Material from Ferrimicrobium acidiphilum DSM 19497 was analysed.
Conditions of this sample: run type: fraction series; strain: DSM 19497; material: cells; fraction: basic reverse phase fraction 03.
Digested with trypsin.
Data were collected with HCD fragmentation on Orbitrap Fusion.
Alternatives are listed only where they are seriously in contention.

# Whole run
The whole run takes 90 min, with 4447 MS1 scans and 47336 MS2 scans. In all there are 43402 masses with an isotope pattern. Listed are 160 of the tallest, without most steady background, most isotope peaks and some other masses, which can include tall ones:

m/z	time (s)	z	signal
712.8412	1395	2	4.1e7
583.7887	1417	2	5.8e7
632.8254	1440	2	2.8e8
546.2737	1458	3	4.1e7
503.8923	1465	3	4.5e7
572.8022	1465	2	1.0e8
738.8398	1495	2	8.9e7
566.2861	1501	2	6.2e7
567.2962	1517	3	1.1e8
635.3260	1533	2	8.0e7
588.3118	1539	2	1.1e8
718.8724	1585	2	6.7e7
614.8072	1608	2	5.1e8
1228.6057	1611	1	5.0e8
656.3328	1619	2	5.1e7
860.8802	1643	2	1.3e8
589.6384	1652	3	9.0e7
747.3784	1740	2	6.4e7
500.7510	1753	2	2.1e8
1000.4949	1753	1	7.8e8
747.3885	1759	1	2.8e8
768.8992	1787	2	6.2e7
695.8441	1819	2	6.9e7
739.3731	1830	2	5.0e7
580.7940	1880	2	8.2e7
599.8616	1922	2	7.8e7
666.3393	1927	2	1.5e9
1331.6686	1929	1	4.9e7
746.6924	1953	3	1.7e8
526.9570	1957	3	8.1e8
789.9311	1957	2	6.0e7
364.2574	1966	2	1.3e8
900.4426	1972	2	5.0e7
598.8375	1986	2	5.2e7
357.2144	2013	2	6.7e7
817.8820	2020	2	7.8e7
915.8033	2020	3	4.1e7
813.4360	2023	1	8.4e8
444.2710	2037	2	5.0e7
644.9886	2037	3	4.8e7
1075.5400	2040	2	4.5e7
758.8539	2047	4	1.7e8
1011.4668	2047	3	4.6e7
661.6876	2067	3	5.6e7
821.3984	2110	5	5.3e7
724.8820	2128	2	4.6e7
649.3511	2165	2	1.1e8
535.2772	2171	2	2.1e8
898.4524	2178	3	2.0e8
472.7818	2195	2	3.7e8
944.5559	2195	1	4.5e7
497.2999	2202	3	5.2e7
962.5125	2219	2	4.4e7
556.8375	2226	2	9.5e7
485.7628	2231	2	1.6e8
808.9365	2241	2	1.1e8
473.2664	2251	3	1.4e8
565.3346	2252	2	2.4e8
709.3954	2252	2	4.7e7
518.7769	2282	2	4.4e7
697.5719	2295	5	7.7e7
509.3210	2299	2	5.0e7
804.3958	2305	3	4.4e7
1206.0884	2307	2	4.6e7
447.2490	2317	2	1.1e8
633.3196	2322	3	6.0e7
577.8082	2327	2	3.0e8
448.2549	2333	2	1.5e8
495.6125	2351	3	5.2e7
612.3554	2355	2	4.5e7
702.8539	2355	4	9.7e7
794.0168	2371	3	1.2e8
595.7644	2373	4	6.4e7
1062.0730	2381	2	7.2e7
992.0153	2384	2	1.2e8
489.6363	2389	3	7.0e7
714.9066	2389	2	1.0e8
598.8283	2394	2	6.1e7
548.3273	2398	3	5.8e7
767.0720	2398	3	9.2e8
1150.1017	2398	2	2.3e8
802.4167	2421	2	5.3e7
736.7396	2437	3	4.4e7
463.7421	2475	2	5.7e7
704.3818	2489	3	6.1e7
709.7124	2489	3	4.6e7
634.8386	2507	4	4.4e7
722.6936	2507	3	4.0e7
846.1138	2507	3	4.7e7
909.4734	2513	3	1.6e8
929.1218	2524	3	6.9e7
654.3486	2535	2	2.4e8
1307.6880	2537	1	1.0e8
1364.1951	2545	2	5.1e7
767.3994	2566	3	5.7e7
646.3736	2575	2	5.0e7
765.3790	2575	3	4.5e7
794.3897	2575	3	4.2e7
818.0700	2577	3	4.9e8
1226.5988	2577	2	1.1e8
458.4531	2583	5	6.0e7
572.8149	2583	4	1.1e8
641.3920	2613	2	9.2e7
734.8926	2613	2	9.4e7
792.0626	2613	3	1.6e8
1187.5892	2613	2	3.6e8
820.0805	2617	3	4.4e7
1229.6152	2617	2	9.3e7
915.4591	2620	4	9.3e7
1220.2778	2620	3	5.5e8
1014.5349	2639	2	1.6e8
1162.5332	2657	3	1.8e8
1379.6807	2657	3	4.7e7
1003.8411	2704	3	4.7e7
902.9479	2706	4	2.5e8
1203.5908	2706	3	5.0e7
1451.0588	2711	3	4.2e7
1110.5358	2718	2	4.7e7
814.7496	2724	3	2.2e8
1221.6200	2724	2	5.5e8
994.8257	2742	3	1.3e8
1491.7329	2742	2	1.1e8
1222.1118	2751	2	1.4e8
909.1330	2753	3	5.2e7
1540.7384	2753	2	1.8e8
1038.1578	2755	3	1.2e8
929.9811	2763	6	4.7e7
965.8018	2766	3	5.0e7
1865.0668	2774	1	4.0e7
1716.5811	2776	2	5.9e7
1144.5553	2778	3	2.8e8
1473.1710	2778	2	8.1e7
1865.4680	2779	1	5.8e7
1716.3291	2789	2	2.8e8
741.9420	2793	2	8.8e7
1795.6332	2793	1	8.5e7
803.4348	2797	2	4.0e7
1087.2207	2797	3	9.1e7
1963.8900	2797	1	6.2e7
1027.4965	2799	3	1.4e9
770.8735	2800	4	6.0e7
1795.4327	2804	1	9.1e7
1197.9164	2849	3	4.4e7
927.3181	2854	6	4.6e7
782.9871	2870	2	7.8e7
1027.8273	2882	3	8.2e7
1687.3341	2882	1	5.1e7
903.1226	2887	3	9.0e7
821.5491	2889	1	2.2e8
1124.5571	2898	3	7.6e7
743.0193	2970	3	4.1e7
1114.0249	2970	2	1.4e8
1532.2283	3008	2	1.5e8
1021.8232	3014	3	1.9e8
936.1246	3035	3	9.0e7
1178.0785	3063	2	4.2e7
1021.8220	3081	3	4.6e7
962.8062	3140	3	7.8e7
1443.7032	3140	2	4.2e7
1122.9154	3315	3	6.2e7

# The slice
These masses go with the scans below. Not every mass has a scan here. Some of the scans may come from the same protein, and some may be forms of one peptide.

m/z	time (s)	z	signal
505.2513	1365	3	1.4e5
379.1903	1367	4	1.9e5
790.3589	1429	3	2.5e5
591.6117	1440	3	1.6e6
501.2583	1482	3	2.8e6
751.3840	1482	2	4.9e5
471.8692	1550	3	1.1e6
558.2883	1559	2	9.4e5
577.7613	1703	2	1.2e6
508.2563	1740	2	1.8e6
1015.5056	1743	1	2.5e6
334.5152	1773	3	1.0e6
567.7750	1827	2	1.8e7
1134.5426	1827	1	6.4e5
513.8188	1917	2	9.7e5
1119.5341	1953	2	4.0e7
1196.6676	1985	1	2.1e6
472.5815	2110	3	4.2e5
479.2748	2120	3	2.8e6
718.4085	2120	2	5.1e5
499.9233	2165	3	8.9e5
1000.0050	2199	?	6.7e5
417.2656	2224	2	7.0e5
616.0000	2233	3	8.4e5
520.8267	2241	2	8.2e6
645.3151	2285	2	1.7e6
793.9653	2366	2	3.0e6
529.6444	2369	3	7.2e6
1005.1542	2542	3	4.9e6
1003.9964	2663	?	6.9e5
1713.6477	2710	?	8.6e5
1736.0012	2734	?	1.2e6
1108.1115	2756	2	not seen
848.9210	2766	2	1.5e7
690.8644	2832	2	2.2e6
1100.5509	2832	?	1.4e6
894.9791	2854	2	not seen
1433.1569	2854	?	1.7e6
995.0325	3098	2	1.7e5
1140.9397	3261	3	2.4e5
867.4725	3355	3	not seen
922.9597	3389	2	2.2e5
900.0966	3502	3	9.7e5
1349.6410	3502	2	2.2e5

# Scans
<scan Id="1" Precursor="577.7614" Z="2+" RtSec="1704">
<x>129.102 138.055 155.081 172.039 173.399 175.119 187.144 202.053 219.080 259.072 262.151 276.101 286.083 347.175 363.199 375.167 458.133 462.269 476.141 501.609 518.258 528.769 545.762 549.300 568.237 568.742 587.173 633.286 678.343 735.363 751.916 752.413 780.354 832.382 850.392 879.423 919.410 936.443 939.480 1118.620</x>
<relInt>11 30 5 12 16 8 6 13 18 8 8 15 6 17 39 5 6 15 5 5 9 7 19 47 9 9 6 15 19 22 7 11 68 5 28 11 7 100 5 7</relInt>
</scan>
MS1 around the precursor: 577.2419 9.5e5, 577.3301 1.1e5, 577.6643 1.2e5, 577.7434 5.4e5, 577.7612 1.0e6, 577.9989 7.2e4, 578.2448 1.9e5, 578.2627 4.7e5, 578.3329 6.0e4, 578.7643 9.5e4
Fragment annotation:
175.119	y1
518.258	y4
633.286	y5
780.354	y6
879.423	y7
936.443	y8
219.080	b2
276.101	b3
375.167	b4
919.410	y8-NH3
155.081	b2-CH4SO
347.175	a4
545.762	parent-CH4SO^2
Ranked matches:
1. AM(+15.99)GVFDDVER	very strong, 99%
Source protein: Hydroxyacylglutathione hydrolase (gloB3, A0A0D8FSA8)

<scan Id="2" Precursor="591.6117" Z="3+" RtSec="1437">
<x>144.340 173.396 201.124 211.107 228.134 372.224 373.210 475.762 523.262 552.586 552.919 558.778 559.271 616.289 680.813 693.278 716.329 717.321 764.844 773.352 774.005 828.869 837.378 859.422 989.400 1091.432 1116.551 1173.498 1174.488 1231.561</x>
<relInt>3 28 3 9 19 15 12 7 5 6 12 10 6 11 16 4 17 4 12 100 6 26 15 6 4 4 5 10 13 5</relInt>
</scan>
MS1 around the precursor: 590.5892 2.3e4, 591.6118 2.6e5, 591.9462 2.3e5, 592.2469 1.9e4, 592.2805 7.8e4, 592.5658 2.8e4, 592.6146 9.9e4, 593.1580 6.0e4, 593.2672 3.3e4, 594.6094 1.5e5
Fragment annotation:
373.210	y3
859.422	y7
523.262	y8^2
1116.551	y9
558.778	y9^2
1231.561	y10
616.289	y10^2
680.813	y11^2
716.329	y12^2
773.352	y13^2
837.378	y14^2
228.134	b2
764.844	y13-NH3^2
828.869	y14-NH3^2
211.107	b2-NH3
Ranked matches:
1. VQNAEDAWNTRDPQ(+0.98)K	weak, 60%
2. VQNAEDAWN(+0.98)TRDPQK	very weak, 35%
The fragments leave the site open.
Source protein: SnoaL-like domain protein (FEAC_10700, A0A0D8FV33)

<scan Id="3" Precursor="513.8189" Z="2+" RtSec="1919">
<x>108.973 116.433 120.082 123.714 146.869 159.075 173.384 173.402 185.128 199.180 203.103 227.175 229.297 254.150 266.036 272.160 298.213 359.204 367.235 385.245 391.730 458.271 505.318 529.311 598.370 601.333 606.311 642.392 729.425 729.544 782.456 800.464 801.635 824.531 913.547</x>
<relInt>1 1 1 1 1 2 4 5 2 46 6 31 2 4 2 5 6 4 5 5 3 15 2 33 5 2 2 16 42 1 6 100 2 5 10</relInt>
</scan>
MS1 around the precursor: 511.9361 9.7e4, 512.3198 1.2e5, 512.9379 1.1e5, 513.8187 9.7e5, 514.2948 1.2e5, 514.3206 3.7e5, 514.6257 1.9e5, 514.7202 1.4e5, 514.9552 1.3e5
Fragment annotation:
203.103	y2
359.204	y3
458.271	y4
529.311	y5
642.392	y6
729.425	y7
800.464	y8
913.547	y9
227.175	b2
298.213	b3
385.245	b4
824.531	b8
782.456	y8-H2O
391.730	y8-H2O^2
367.235	b4-H2O
199.180	a2
159.075	internal AS
185.128	internal LA
254.150	internal LAS-H2O
272.160	internal LAS
Ranked matches:
1. LLASLAVRPS	very strong, 99%
Source protein: TetR family protein (FEAC_14420, A0A0D8FU48)

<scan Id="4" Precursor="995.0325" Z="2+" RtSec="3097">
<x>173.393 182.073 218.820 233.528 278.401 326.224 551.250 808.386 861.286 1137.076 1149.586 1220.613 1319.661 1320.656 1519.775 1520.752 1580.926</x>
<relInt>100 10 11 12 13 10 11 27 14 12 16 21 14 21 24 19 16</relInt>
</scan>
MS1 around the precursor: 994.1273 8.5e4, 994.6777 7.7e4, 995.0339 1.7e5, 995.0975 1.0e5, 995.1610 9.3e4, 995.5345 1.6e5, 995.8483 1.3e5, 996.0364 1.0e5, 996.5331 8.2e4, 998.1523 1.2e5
Fragment annotation:
551.250	y5
808.386	y8
1149.586	y11
1220.613	y12
1519.775	y15
Ranked matches:
1. VTLGVAEVAELVGLSESMGK	strong, 90%
Source protein: Arginine transport ATP-binding protein ArtM (artM, A0A0D8FQ33)

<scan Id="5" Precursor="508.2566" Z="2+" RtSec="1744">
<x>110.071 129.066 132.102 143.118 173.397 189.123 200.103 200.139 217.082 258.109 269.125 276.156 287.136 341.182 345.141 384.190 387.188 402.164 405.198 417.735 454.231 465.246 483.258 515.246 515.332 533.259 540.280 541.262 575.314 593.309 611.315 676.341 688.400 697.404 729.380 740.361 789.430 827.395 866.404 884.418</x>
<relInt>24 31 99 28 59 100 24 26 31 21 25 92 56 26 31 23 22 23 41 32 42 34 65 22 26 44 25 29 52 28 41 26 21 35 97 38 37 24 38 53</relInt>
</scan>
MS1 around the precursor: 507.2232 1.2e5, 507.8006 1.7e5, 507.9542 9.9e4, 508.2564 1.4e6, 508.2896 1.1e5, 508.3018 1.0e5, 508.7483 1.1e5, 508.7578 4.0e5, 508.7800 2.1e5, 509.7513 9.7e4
Fragment annotation:
132.102	y1
189.123	y2
276.156	y3
405.198	y4
533.259	y6
729.380	y8
129.066	b2
200.103	b3
287.136	b4
384.190	b5
483.258	b6
540.280	b7
611.315	b8
740.361	b9
827.395	b10
884.418	b11
387.188	y4-H2O
515.246	y6-H2O
269.125	b4-H2O
465.246	b6-H2O
593.309	b8-H2O
866.404	b11-H2O
217.082	internal ES
258.109	internal GAE
341.182	internal SPVG
345.141	internal GAES
454.231	internal PVGAE
541.262	internal PVGAES
Ranked matches:
1. AGASPVGAESGL	very strong, 99%
Source protein: Phosphomannomutase/phosphoglucomutase (algC, A0A0D8FVV0)

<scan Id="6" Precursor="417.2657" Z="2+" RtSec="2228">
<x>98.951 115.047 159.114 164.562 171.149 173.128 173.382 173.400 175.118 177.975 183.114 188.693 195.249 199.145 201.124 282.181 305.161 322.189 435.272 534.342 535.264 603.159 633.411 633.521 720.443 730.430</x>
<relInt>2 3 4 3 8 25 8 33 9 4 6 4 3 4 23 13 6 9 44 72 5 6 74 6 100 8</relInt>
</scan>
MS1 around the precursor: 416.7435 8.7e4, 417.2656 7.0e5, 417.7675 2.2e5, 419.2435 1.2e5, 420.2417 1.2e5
Fragment annotation:
175.118	y1
322.189	y2
435.272	y3
534.342	y4
633.411	y5
720.443	y6
201.124	b2
305.161	y2-NH3
183.114	b2-H2O
282.181	b3-H2O
173.128	a2
171.149	internal VV-CO
199.145	internal VV
Ranked matches:
1. LSVVLFR	very strong, 99%
Source protein: L-2,4-diaminobutyrate decarboxylase (ddc, A0A0D8FQK6)

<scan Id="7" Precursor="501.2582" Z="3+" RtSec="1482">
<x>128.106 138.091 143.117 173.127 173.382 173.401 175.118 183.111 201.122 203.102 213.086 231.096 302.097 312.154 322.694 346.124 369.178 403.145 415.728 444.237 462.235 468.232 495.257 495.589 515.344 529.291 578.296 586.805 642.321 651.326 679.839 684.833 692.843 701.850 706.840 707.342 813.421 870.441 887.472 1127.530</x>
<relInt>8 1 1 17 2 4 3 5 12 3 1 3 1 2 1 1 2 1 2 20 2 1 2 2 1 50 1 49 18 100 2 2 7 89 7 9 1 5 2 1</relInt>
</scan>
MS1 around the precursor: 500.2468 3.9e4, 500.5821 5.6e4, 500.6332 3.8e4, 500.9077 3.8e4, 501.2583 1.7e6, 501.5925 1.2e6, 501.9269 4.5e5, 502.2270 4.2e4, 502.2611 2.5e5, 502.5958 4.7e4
Fragment annotation:
175.118	y1
515.344	y4
322.694	y5^2
415.728	y7^2
887.472	y8
444.237	y8^2
529.291	y10^2
586.805	y11^2
651.326	y12^2
701.850	y13^2
468.232	y13^3
201.122	b2
813.421	y7-NH3
870.441	y8-NH3
578.296	y11-NH3^2
642.321	y12-H2O^2
692.843	y13-H2O^2
183.111	b2-H2O
312.154	b3-H2O
173.127	a2
495.257	parent-H2O^3
495.589	parent-NH3^3
203.102	internal TE-CO
213.086	internal TE-H2O
231.096	internal TE
302.097	internal EDG
346.124	internal TED
403.145	internal TEDG
Ranked matches:
1. VTEDGIGGEEALRR	very strong, 99%
Source protein: L-2,4-diaminobutyrate decarboxylase (ddc, A0A0D8FQK6)

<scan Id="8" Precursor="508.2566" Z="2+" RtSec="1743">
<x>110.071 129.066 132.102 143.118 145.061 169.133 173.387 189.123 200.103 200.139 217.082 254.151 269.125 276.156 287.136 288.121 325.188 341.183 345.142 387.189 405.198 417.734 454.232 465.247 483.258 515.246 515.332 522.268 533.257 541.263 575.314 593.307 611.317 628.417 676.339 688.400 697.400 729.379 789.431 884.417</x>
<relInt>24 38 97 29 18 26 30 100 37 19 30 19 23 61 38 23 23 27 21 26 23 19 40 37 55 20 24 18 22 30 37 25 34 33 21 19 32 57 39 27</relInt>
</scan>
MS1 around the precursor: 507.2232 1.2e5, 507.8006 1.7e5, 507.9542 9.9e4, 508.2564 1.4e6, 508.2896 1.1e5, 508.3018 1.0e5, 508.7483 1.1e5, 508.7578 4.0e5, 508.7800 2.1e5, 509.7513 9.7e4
Same precursor as scan 5 and at about the same time. Shared peaks include scan 5's b8, b11, y1, y2, y3, y4, y6 and y8.
Fragment annotation:
132.102	y1
189.123	y2
276.156	y3
405.198	y4
533.257	y6
729.379	y8
129.066	b2
200.103	b3
287.136	b4
483.258	b6
611.317	b8
884.417	b11
387.189	y4-H2O
515.246	y6-H2O
269.125	b4-H2O
465.247	b6-H2O
522.268	b7-H2O
593.307	b8-H2O
145.061	internal SG
217.082	internal ES
254.151	internal PVG
288.121	internal AES
325.188	internal PVGA
341.183	internal SPVG
345.142	internal GAES
454.232	internal PVGAE
541.263	internal PVGAES
Ranked matches:
1. AGASPVGAESGL	very strong, 99%
Source protein: Phosphomannomutase/phosphoglucomutase (algC, A0A0D8FVV0)

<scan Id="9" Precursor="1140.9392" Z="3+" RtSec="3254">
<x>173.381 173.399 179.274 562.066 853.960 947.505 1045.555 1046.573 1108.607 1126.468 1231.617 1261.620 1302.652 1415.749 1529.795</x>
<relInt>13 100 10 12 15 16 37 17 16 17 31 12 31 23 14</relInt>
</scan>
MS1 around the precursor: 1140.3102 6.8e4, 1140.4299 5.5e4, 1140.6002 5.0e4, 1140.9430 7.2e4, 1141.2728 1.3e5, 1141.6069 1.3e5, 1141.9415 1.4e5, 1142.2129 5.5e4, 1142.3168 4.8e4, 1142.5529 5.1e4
Fragment annotation:
1045.555	y11
1231.617	y13
1302.652	y14
1415.749	y15
1108.607	b11
853.960	b17^2
Ranked matches:
1. LGREPQAGSVIGELELGWLLADAPVSAITGTN(+0.98)GK	weak, 45%
Source protein: UDP-N-acetylmuramoylalanine--D-glutamate ligase (murD, A0A0D8FU34), if the peptide is right

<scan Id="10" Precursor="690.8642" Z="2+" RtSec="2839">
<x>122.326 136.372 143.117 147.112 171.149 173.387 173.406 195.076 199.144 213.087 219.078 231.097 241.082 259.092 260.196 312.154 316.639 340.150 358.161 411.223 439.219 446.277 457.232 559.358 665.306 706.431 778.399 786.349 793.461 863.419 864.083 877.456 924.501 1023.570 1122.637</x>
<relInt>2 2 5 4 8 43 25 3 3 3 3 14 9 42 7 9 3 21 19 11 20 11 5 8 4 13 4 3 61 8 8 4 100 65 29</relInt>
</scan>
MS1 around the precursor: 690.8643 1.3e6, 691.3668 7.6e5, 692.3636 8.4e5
Fragment annotation:
147.112	y1
260.196	y2
446.277	y3
559.358	y4
706.431	y5
793.461	y6
924.501	y7
1023.570	y8
1122.637	y9
259.092	b2
358.161	b3
457.232	b4
241.082	b2-H2O
340.150	b3-H2O
439.219	b4-H2O
231.097	a2
171.149	internal VV-CO
199.144	internal VV
219.078	internal MS
Ranked matches:
1. EEVVMSFLWLK	very strong, 99%
Source protein: TetR family protein (FEAC_14420, A0A0D8FU48)

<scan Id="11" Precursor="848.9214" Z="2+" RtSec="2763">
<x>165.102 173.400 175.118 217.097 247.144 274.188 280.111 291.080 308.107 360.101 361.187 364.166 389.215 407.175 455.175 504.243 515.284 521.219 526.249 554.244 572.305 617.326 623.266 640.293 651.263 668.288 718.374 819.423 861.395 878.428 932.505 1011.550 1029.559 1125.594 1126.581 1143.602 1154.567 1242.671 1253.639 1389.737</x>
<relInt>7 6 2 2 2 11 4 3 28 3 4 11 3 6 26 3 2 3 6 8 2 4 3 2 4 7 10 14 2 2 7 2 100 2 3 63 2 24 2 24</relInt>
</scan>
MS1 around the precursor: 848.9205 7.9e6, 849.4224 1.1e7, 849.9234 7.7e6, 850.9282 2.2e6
Fragment annotation:
175.118	y1
274.188	y2
389.215	y3
504.243	y4
617.326	y5
718.374	y6
819.423	y7
932.505	y8
1029.559	y9
515.284	y9^2
1143.602	y10
572.305	y10^2
1242.671	y11
1389.737	y12
308.107	b2
455.175	b3
554.244	b4
668.288	b5
878.428	b7
1011.550	y9-H2O
1125.594	y10-H2O
1126.581	y10-NH3
651.263	b5-NH3
861.395	b7-NH3
280.111	a2
526.249	a4
640.293	a5
247.144	internal FV
361.187	internal FVN
407.175	internal C(+57.02)FV
521.219	internal C(+57.02)FVN
Ranked matches:
1. FC(+57.02)FVNPLTTLDDVR	very strong, 99%
Source protein: L-2,4-diaminobutyrate decarboxylase (ddc, A0A0D8FQK6)

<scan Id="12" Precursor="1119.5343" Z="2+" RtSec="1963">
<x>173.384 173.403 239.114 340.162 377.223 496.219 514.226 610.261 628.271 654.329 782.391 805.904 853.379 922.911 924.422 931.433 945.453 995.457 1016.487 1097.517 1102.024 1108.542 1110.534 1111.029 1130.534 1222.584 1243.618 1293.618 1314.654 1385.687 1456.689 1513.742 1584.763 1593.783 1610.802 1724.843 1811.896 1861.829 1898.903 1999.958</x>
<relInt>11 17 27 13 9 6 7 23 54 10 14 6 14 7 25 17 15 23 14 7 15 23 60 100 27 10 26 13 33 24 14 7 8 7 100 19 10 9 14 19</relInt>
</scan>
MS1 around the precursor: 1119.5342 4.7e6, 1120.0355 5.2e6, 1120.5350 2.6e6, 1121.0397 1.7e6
Fragment annotation: nothing assigned
Ranked matches: no confident match

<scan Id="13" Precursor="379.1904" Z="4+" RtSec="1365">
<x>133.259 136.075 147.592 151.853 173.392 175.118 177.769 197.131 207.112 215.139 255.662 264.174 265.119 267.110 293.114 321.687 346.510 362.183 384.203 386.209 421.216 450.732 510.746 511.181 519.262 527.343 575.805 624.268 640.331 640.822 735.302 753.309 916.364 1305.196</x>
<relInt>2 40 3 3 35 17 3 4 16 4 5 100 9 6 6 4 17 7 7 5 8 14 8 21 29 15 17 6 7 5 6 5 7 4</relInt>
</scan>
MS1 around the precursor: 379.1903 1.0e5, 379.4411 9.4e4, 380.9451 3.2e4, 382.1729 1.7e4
Fragment annotation:
175.118	y1
527.343	y4
264.174	y4^2
321.687	y5^2
386.209	y6^2
450.732	y7^2
519.262	y8^2
346.510	y8^3
575.805	y9^2
384.203	y9^3
640.331	y10^2
255.662	y4-NH3^2
510.746	y8-NH3^2
207.112	a2
197.131	internal PV
265.119	internal YE-CO
267.110	internal HE
293.114	internal YE
511.181	internal HEED
136.075	imm. Y
Ranked matches:
1. AYEIHEEDPVRR	very strong, 99%
Source protein: p-aminobenzoate N-oxygenase AurF (FEAC_14740, A0A0D8FUP8)

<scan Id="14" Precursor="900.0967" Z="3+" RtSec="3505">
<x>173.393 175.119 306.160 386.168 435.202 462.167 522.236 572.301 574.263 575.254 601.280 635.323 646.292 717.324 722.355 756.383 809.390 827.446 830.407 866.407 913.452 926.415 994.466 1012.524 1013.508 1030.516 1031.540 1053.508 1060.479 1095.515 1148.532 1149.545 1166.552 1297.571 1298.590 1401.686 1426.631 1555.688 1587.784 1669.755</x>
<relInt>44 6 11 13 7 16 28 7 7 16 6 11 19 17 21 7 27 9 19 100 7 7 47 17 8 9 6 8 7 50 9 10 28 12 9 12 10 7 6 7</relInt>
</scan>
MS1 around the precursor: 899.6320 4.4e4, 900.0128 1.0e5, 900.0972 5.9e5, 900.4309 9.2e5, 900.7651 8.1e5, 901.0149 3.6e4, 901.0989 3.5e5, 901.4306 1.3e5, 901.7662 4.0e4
Fragment annotation:
175.119	y1
306.160	y2
435.202	y3
522.236	y4
635.323	y5
722.355	y6
809.390	y7
866.407	y8
994.466	y9
1095.515	y10
1166.552	y11
1297.571	y12
1426.631	y13
1555.688	y14
462.167	b5
575.254	b6
646.292	b7
717.324	b8
830.407	b9
1030.516	b11
1401.686	b14
1148.532	y11-H2O
926.415	y17-NH3^2
1053.508	y20-H2O^2
913.452	b10-H2O
1012.524	b11-H2O
1149.545	y11-H2O 13C
Ranked matches:
1. ADSGMIAALTVLEEMATQGSSLSEMR	very strong, 99%
Source protein: Phosphomannomutase/phosphoglucomutase (algC, A0A0D8FVV0)

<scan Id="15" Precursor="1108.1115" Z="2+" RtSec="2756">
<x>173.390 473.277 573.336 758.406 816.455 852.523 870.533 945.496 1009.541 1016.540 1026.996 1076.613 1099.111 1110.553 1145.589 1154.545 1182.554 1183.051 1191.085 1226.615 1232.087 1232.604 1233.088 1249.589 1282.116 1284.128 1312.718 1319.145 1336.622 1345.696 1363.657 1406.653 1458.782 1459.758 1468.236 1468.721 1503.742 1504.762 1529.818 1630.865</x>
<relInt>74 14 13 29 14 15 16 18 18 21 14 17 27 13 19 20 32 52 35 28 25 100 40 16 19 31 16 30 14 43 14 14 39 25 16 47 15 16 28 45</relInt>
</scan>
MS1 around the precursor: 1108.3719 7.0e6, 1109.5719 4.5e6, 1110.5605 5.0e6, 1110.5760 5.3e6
Fragment annotation:
573.336	y5
816.455	y7
945.496	y8
1016.540	y9
1145.589	y10
1232.604	y11
1345.696	y12
1458.782	y13
1529.818	y14
1630.865	y15
870.533	b9
852.523	b9-H2O
1099.111	parent-H2O^2
Ranked matches:
1. LGSLTLTALLSEAEKDEIVGR	very strong, 99%
Source protein: Integration host factor-like helix-two turn-helix domain-containing protein (FEAC_19520, A0A0D8FVS0)

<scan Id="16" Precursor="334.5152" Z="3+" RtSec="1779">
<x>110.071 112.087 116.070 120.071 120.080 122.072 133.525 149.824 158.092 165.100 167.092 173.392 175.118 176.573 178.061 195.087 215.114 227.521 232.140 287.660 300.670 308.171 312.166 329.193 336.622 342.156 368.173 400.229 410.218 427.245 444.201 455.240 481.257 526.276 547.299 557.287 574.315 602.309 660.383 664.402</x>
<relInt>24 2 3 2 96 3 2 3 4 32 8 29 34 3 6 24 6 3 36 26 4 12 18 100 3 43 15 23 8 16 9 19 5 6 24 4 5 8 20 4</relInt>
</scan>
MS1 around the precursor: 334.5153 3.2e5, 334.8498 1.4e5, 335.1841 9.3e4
Fragment annotation:
175.118	y1
232.140	y2
329.193	y3
165.100	y3^2
400.229	y4
547.299	y5
660.383	y6
342.156	b3
455.240	b4
602.309	b5
158.092	y1-NH3
215.114	y2-NH3
312.166	y3-NH3
427.245	a4
574.315	a5
167.092	internal GH-CO
195.087	internal GH
308.171	internal GHL
110.071	imm. H
112.087	imm. R-NH3
120.080	imm. F
Ranked matches:
1. FGHLFAPGR	very strong, 99%
Source protein: ADP-dependent (S)-NAD(P)H-hydrate dehydratase (nnr, A0A0D8FWW0)

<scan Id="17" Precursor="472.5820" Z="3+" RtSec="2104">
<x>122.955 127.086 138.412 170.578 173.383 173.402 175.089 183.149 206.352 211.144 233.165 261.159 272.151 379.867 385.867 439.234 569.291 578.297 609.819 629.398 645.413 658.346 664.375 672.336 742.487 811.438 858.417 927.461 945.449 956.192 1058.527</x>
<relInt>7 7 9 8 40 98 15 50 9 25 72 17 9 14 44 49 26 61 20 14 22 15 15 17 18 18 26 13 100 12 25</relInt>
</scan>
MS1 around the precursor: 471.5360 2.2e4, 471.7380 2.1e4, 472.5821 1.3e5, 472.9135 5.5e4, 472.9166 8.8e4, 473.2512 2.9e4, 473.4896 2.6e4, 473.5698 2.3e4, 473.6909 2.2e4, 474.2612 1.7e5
Fragment annotation:
272.151	y5^2
672.336	y6
858.417	y7
945.449	y8
1058.527	y9
578.297	y10^2
385.867	y10^3
261.159	b2
439.234	y4-NH3
569.291	y10-H2O^2
233.165	a2
183.149	internal PL-CO
211.144	internal PL
Ranked matches:
1. IFPLSWESHTAK	very strong, 99%
Source protein: p-aminobenzoate N-oxygenase AurF (FEAC_14740, A0A0D8FUP8)

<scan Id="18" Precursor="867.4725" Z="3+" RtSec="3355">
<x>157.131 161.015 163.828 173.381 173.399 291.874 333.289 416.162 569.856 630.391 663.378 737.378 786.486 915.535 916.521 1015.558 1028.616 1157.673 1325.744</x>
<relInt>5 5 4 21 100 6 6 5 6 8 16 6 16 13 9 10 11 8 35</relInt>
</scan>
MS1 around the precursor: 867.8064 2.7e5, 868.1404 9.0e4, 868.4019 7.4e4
Fragment annotation:
630.391	y5
786.486	y7
915.535	y8
1028.616	y9
1157.673	y10
1325.744	y12
663.378	y12^2
1015.558	b10
Ranked matches:
1. VLFVDELAAGLM(+15.99)PAELEGVTQLLR	strong, 90%
Source protein: Arginine transport ATP-binding protein ArtM (artM, A0A0D8FQ33)

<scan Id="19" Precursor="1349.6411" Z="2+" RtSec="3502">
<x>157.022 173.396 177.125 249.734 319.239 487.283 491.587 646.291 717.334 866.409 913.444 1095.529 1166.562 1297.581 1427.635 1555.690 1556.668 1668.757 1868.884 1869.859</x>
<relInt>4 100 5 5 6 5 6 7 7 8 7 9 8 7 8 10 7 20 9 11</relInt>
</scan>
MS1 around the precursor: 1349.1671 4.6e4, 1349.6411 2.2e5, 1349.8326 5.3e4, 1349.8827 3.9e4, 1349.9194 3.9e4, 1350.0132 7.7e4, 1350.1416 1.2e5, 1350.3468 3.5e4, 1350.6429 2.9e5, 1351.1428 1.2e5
The same neutral mass as scan 14, at another charge and at about the same time. Shared peaks include scan 14's b7, b8, y8, y10, y11, y12 and y14.
Fragment annotation:
866.409	y8
1095.529	y10
1166.562	y11
1297.581	y12
1555.690	y14
1668.757	y15
1868.884	y17
646.291	b7
717.334	b8
913.444	b10-H2O
Ranked matches:
1. ADSGMIAALTVLEEMATQGSSLSEMR	strong, 90%
Source protein: Phosphomannomutase/phosphoglucomutase (algC, A0A0D8FVV0)

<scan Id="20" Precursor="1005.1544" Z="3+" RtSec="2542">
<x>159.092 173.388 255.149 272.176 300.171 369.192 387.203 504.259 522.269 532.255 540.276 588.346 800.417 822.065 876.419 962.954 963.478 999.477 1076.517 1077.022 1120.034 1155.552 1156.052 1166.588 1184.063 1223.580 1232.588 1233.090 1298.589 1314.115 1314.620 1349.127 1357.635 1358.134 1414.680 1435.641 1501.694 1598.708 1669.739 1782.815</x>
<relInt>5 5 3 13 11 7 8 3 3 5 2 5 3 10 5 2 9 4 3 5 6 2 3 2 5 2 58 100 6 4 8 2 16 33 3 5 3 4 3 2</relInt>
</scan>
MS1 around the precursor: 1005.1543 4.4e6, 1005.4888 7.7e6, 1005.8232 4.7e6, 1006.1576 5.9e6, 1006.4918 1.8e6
Fragment annotation:
588.346	y5
800.417	y7
963.478	y8
1298.589	y11
1435.641	y12
1598.708	y13
1669.739	y14
1782.815	y15
962.954	y17^2
1076.517	y20^2
1120.034	y21^2
1155.552	y22^2
1184.063	y23^2
1232.588	y24^2
1314.115	y25^2
876.419	y25^3
1357.635	y26^2
300.171	b2
387.203	b3
1349.127	y26-NH3^2
369.192	b3-H2O
532.255	b4-H2O
272.176	a2
999.477	parent-NH3^3
159.092	imm. W
1077.022	y20^2 13C
1156.052	y22^2 13C
1233.090	y24^2 13C
1314.620	y25^2 13C
1358.134	y26^2 13C
Ranked matches:
1. WLSYPGASGAVAALAYHGYDYPDAQTLR	very strong, 99%
Source protein: Endo-beta-1,6-galactanase-like domain-containing protein (FEAC_11980, A0A0D8FXS2)

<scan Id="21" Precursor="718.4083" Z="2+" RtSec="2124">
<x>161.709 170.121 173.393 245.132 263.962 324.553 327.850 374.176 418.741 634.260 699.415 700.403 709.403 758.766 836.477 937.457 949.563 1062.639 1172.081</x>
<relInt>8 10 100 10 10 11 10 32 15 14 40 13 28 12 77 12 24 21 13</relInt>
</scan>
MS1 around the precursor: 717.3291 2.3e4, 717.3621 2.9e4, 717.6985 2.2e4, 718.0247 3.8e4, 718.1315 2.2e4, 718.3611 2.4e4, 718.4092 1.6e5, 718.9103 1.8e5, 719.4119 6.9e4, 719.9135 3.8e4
Fragment annotation:
699.415	y6
836.477	y7
418.741	y7^2
949.563	y8
1062.639	y9
245.132	b2
374.176	b3
709.403	parent-H2O^2
Ranked matches:
1. MLELLHSQPLVR	strong, 90%
Source protein: 3',5'-cyclic adenosine monophosphate phosphodiesterase CpdA (cpdA, A0A0D8FXV5)

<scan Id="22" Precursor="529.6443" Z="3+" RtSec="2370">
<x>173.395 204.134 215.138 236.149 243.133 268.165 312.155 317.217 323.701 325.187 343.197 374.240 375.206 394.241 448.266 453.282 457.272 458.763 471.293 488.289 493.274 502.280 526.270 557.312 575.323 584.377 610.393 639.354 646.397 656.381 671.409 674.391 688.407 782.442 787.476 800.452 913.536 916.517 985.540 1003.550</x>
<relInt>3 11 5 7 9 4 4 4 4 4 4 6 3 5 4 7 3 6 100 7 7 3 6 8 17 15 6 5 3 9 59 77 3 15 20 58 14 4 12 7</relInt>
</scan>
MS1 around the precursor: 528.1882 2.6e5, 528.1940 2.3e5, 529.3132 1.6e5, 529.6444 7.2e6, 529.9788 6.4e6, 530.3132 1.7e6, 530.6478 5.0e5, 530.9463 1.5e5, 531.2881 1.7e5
Fragment annotation:
204.134	y2
317.217	y3
374.240	y4
471.293	y5
236.149	y5^2
584.377	y6
671.409	y7
800.452	y8
913.536	y9
457.272	y9^2
375.206	b3
488.289	b4
575.323	b5
674.391	b6
787.476	b7
394.241	b7^2
916.517	b8
458.763	b8^2
1003.550	b9
502.280	b9^2
782.442	y8-H2O
448.266	y9-H2O^2
557.312	b5-H2O
610.393	b6-CH4SO
656.381	b6-H2O
985.540	b9-H2O
493.274	b9-H2O^2
646.397	a6
215.138	internal LE-CO
243.133	internal LE
268.165	internal LPG
325.187	internal PGIG
Ranked matches:
1. M(+15.99)KVLSVLESLPGIGK	very strong, 99%
Source protein: Integration host factor-like helix-two turn-helix domain-containing protein (FEAC_19520, A0A0D8FVS0)

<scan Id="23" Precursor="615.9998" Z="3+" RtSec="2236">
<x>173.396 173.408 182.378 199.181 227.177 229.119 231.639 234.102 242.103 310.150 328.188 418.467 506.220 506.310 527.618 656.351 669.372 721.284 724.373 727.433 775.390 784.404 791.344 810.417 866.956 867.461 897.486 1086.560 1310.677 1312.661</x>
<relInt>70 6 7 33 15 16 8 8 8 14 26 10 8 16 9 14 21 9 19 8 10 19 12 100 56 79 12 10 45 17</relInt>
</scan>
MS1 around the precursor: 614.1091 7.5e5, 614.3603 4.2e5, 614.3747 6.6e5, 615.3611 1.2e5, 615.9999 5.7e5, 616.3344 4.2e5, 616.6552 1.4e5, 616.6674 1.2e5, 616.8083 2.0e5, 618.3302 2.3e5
Fragment annotation:
506.310	y4
669.372	y5
784.404	y6
897.486	y7
1310.677	y11
724.373	y12^2
810.417	y14^2
866.956	y15^2
227.177	b2
199.181	a2
229.119	internal LD
310.150	internal ATH
867.461	y15^2 13C
Ranked matches:
1. ILATHPQSTLDYFALR	very strong, 99%
Source protein: Lysylphosphatidylglycerol biosynthesis bifunctional protein LysX (lysX, A0A0D8FWZ3)

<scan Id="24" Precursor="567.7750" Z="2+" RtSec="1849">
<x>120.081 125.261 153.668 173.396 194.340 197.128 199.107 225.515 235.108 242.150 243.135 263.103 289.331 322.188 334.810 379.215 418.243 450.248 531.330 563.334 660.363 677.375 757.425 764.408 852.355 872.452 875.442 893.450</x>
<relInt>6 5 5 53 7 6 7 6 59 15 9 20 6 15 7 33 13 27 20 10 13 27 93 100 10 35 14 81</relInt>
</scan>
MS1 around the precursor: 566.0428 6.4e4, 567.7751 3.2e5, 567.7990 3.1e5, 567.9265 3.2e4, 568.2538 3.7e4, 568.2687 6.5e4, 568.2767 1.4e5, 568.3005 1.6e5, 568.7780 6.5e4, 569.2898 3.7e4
Fragment annotation:
418.243	y4
531.330	y5
757.425	y7
379.215	y7^2
872.452	y8
263.103	b2
235.108	a2
243.135	internal EL
120.081	imm. F
Ranked matches:
1. DFDPELATAR	very strong, 99%
Source protein: Coproheme decarboxylase (FEAC_07300, A0A0D8FWF2)

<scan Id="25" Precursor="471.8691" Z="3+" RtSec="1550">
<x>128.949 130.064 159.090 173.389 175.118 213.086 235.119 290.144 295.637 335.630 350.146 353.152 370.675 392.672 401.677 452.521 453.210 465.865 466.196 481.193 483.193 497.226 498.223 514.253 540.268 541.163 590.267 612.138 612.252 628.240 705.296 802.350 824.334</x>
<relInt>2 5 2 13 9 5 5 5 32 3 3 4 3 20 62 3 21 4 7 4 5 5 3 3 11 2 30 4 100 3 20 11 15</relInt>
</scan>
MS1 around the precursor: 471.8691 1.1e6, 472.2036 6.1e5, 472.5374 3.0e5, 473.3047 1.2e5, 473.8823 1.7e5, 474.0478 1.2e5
Fragment annotation:
175.118	y1
290.144	y2
453.210	y3
590.267	y4
295.637	y4^2
705.296	y5
353.152	y5^2
802.350	y6
401.677	y6^2
497.226	b4
612.252	b5
824.334	b7
481.193	b8^2
392.672	y6-H2O^2
465.865	parent-H2O^3
466.196	parent-NH3^3
213.086	internal DP
350.146	internal PDH
628.240	internal PDHYD
159.090	imm. W
Ranked matches:
1. RN(-17.03)GWDPDHYDR	moderate, 65%
Source protein: L-2,4-diaminobutyrate decarboxylase (ddc, A0A0D8FQK6), if the peptide is right

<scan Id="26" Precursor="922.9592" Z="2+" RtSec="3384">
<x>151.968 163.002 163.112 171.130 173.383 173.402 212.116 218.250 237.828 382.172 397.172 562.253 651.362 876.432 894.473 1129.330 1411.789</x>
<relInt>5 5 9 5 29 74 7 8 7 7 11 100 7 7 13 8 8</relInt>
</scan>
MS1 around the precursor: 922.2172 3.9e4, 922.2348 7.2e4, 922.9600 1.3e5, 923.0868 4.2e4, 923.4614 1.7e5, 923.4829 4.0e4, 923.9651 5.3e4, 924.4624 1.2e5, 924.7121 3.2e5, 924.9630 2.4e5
Fragment annotation:
562.253	y5
651.362	b6
894.473	b9
397.172	internal PPSD
Ranked matches:
1. AGYVFLSGVLFEPPSDF	weak, 60%
Source protein: p-aminobenzoate N-oxygenase AurF (FEAC_14740, A0A0D8FUP8), if the peptide is right

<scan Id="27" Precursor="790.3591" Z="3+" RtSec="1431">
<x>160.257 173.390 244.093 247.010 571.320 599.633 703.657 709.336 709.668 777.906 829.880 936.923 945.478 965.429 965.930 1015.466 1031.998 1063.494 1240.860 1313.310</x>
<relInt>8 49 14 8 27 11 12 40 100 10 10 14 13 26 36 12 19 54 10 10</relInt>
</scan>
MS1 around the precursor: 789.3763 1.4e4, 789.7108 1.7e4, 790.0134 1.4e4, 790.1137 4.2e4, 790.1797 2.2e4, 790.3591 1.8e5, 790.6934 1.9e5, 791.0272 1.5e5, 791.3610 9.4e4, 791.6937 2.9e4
Fragment annotation:
571.320	y5
945.478	y9
936.923	y17^2
965.429	y18^2
1063.494	y20^2
244.093	b2
965.930	y18^2 13C
Ranked matches:
1. NEPVGSQASC(+57.02)HQEGM(+15.99)AVPIGER	weak, 60%
Source protein: Endo-beta-1,6-galactanase-like domain-containing protein (FEAC_11980, A0A0D8FXS2), if the peptide is right

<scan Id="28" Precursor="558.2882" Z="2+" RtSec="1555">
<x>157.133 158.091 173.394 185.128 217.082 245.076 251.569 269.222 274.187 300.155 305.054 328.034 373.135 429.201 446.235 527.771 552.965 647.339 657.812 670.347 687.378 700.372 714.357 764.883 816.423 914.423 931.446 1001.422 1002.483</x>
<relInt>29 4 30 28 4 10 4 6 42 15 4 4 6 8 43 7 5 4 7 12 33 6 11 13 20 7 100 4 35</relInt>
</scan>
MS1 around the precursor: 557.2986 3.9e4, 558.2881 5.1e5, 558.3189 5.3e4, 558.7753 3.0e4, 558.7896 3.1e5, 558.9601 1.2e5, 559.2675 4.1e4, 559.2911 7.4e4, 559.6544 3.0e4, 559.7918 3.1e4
Fragment annotation:
274.187	y2
446.235	y4
687.378	y6
816.423	y7
931.446	y8
1002.483	y9
185.128	b2
300.155	b3
429.201	b4
670.347	b6
158.091	y1-NH3
914.423	y8-NH3
157.133	a2
217.082	internal DE-CO
245.076	internal DE
373.135	internal DEQ
Ranked matches:
1. LADEQLGDVR	very strong, 99%
Source protein: Cobalt-precorrin-3B C(17)-methyltransferase (cbiH, A0A0D8FXZ6)

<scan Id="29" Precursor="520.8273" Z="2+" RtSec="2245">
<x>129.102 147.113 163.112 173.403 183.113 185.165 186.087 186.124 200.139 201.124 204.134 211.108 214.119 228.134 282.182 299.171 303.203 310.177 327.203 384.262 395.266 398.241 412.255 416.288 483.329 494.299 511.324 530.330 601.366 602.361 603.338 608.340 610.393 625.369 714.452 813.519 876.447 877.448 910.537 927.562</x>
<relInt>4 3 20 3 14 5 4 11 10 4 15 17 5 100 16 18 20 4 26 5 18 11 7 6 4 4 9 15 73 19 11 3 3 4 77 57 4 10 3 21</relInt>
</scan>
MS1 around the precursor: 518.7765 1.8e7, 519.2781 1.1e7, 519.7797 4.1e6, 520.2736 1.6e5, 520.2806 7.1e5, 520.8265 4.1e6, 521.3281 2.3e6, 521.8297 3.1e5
Fragment annotation:
147.113	y1
204.134	y2
303.203	y3
416.288	y4
530.330	y5
601.366	y6
714.452	y7
813.519	y8
927.562	y9
228.134	b2
327.203	b3
511.324	b5
625.369	b6
129.102	y1-H2O
186.124	y2-H2O
910.537	y9-NH3
211.108	b2-NH3
310.177	b3-NH3
494.299	b5-NH3
608.340	b6-NH3
200.139	a2
483.329	a5
186.087	internal AN
214.119	internal NV
299.171	internal LAN
398.241	internal NVLA
412.255	internal LANI
Ranked matches:
1. LNVLANIVGK	very strong, 99%
Source protein: Multifunctional 2-oxoglutarate metabolism enzyme (kgd, A0A0D8FS52)

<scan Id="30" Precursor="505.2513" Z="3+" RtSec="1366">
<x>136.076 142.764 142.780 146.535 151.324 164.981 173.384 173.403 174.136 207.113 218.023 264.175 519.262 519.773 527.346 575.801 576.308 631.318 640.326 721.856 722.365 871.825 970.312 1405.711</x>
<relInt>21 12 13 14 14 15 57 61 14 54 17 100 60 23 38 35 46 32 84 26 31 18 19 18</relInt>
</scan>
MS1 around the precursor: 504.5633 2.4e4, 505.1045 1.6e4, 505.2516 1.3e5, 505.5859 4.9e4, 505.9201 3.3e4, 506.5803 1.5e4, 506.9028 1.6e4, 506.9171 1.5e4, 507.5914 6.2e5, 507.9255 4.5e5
The same neutral mass as scan 13, in a different charge state and at about the same time. Shared peaks include that scan's y4, y4^2, y8^2, y9^2 and y10^2.
Fragment annotation:
527.346	y4
264.175	y4^2
519.262	y8^2
575.801	y9^2
640.326	y10^2
721.856	y11^2
631.318	y10-H2O^2
207.113	a2
136.076	imm. Y
576.308	y9^2 13C
Ranked matches:
1. AYEIHEEDPVRR	strong, 90%
Source protein: p-aminobenzoate N-oxygenase AurF (FEAC_14740, A0A0D8FUP8)

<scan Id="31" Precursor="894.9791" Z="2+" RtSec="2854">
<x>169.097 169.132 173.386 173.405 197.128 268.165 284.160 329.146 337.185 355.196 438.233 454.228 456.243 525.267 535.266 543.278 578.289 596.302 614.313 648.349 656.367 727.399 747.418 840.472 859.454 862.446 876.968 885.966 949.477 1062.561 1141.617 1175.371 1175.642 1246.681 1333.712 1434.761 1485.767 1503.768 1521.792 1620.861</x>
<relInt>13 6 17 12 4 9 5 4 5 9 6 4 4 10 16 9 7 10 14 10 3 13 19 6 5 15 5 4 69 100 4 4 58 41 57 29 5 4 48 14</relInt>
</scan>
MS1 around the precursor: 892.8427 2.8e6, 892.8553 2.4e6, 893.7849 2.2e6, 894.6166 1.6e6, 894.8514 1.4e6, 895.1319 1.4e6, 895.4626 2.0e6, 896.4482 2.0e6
Fragment annotation:
535.266	y4
648.349	y5
747.418	y6
862.446	y7
949.477	y8
1062.561	y9
1175.642	y10
1246.681	y11
1333.712	y12
1434.761	y13
1521.792	y14
1620.861	y15
859.454	y16^2
169.097	b2
268.165	b3
355.196	b4
456.243	b5
543.278	b6
614.313	b7
727.399	b8
1141.617	b12
1503.768	y14-H2O
337.185	b4-H2O
438.233	b5-H2O
525.267	b6-H2O
596.302	b7-H2O
885.966	parent-H2O^2
169.132	internal PV-CO
197.128	internal PV
284.160	internal PVS
Ranked matches:
1. APVSTSAILSDVISC(+57.02)LR	very strong, 99%
Source protein: Histidine ammonia-lyase (hutH, A0A0D8FXW1)

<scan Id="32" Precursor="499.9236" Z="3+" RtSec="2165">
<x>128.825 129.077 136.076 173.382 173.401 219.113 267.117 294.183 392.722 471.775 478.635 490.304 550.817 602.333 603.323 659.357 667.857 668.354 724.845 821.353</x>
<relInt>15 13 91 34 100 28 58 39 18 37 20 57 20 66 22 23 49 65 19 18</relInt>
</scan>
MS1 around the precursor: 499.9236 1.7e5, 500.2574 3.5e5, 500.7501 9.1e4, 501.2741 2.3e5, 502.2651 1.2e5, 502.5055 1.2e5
Fragment annotation:
294.183	y2
490.304	y4
471.775	y8^2
602.333	y10^2
667.857	y11^2
267.117	a2
136.076	imm. Y
668.354	y11^2 13C
Ranked matches:
1. YMFNHTTIPVFK	strong, 90%
Source protein: p-aminobenzoate N-oxygenase AurF (FEAC_14740, A0A0D8FUP8)

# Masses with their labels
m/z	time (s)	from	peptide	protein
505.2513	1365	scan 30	AYEIHEEDPVRR	p-aminobenzoate N-oxygenase AurF (A0A0D8FUP8)
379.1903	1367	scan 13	AYEIHEEDPVRR	p-aminobenzoate N-oxygenase AurF (A0A0D8FUP8)
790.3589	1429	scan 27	NEPVGSQASC(+57.02)HQEGM(+15.99)AVPIGER (uncertain)	Endo-beta-1,6-galactanase-like domain-containing protein (A0A0D8FXS2), if the peptide is right
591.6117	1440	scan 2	VQNAEDAWNTRDPQ(+0.98)K (site uncertain)	SnoaL-like domain protein (A0A0D8FV33)
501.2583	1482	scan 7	VTEDGIGGEEALRR	ddc
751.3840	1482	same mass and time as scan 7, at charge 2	VTEDGIGGEEALRR	ddc
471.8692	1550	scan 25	RN(-17.03)GWDPDHYDR (uncertain)	ddc, if the peptide is right
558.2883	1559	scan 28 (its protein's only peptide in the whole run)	LADEQLGDVR	cbiH (rests on one peptide)
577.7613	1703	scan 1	AM(+15.99)GVFDDVER	gloB3
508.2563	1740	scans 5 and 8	AGASPVGAESGL	algC
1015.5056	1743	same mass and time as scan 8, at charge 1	AGASPVGAESGL	algC
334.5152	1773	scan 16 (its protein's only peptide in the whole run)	FGHLFAPGR	nnr (rests on one peptide)
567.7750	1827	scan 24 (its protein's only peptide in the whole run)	DFDPELATAR	Coproheme decarboxylase (A0A0D8FWF2) (rests on one peptide)
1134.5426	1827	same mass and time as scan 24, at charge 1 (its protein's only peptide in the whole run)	DFDPELATAR	Coproheme decarboxylase (A0A0D8FWF2) (rests on one peptide)
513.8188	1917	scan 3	LLASLAVRPS	TetR family protein (A0A0D8FU48)
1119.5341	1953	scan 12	not assigned	-
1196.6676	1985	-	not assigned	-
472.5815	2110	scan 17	IFPLSWESHTAK	p-aminobenzoate N-oxygenase AurF (A0A0D8FUP8)
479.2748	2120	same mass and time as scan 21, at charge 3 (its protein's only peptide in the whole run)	MLELLHSQPLVR	cpdA (rests on one peptide)
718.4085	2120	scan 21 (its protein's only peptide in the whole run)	MLELLHSQPLVR	cpdA (rests on one peptide)
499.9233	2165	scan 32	YMFNHTTIPVFK	p-aminobenzoate N-oxygenase AurF (A0A0D8FUP8)
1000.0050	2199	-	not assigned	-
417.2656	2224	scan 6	LSVVLFR	ddc
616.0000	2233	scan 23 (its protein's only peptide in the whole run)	ILATHPQSTLDYFALR	lysX (rests on one peptide)
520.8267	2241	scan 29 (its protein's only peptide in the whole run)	LNVLANIVGK	kgd (rests on one peptide)
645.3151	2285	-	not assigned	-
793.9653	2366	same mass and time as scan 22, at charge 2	M(+15.99)KVLSVLESLPGIGK	Integration host factor-like helix-two turn-helix domain-containing protein (A0A0D8FVS0)
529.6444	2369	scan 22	M(+15.99)KVLSVLESLPGIGK	Integration host factor-like helix-two turn-helix domain-containing protein (A0A0D8FVS0)
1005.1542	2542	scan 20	WLSYPGASGAVAALAYHGYDYPDAQTLR	Endo-beta-1,6-galactanase-like domain-containing protein (A0A0D8FXS2)
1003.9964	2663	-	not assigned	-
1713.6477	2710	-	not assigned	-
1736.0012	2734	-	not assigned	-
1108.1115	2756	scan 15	LGSLTLTALLSEAEKDEIVGR	Integration host factor-like helix-two turn-helix domain-containing protein (A0A0D8FVS0)
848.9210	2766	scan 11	FC(+57.02)FVNPLTTLDDVR	ddc
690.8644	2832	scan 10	EEVVMSFLWLK	TetR family protein (A0A0D8FU48)
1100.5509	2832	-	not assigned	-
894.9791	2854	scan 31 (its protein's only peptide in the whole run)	APVSTSAILSDVISC(+57.02)LR	hutH (rests on one peptide)
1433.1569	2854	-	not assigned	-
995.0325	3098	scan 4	VTLGVAEVAELVGLSESMGK	artM
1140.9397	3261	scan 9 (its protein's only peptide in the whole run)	LGREPQAGSVIGELELGWLLADAPVSAITGTN(+0.98)GK (only a guess)	murD, if the peptide is right (rests on one peptide)
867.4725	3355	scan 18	VLFVDELAAGLM(+15.99)PAELEGVTQLLR	artM
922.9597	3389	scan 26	AGYVFLSGVLFEPPSDF (uncertain)	p-aminobenzoate N-oxygenase AurF (A0A0D8FUP8), if the peptide is right
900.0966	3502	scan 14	ADSGMIAALTVLEEMATQGSSLSEMR	algC
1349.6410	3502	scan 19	ADSGMIAALTVLEEMATQGSSLSEMR	algC

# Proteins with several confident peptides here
- Scans 3 and 10: 2 peptides of TetR family protein (FEAC_14420, A0A0D8FU48). These scans cover residues 54-64 and 68-77 of its 195 residues.
- Scans 4 and 18: 2 peptides of Arginine transport ATP-binding protein ArtM (artM, A0A0D8FQ33). These scans cover residues 111-130 and 155-178 of its 237 residues.
- Scans 5, 8, 14 and 19: 2 peptides of Phosphomannomutase/phosphoglucomutase (algC, A0A0D8FVV0). These scans cover residues 109-120 and 334-359 of its 453 residues.
- Scans 6, 7 and 11: 3 peptides of L-2,4-diaminobutyrate decarboxylase (ddc, A0A0D8FQK6). These scans cover residues 47-60, 389-395 and 432-445 of its 458 residues. Scan 25 may belong here too.
- Scans 13, 17, 30 and 32: 3 peptides of p-aminobenzoate N-oxygenase AurF (FEAC_14740, A0A0D8FUP8). These scans cover residues 23-34, 95-106 and 194-205 of its 341 residues. Scan 26 may belong here too.
- Scans 15 and 22: 2 peptides of Integration host factor-like helix-two turn-helix domain-containing protein (FEAC_19520, A0A0D8FVS0). These scans cover residues 35-70 of its 106 residues.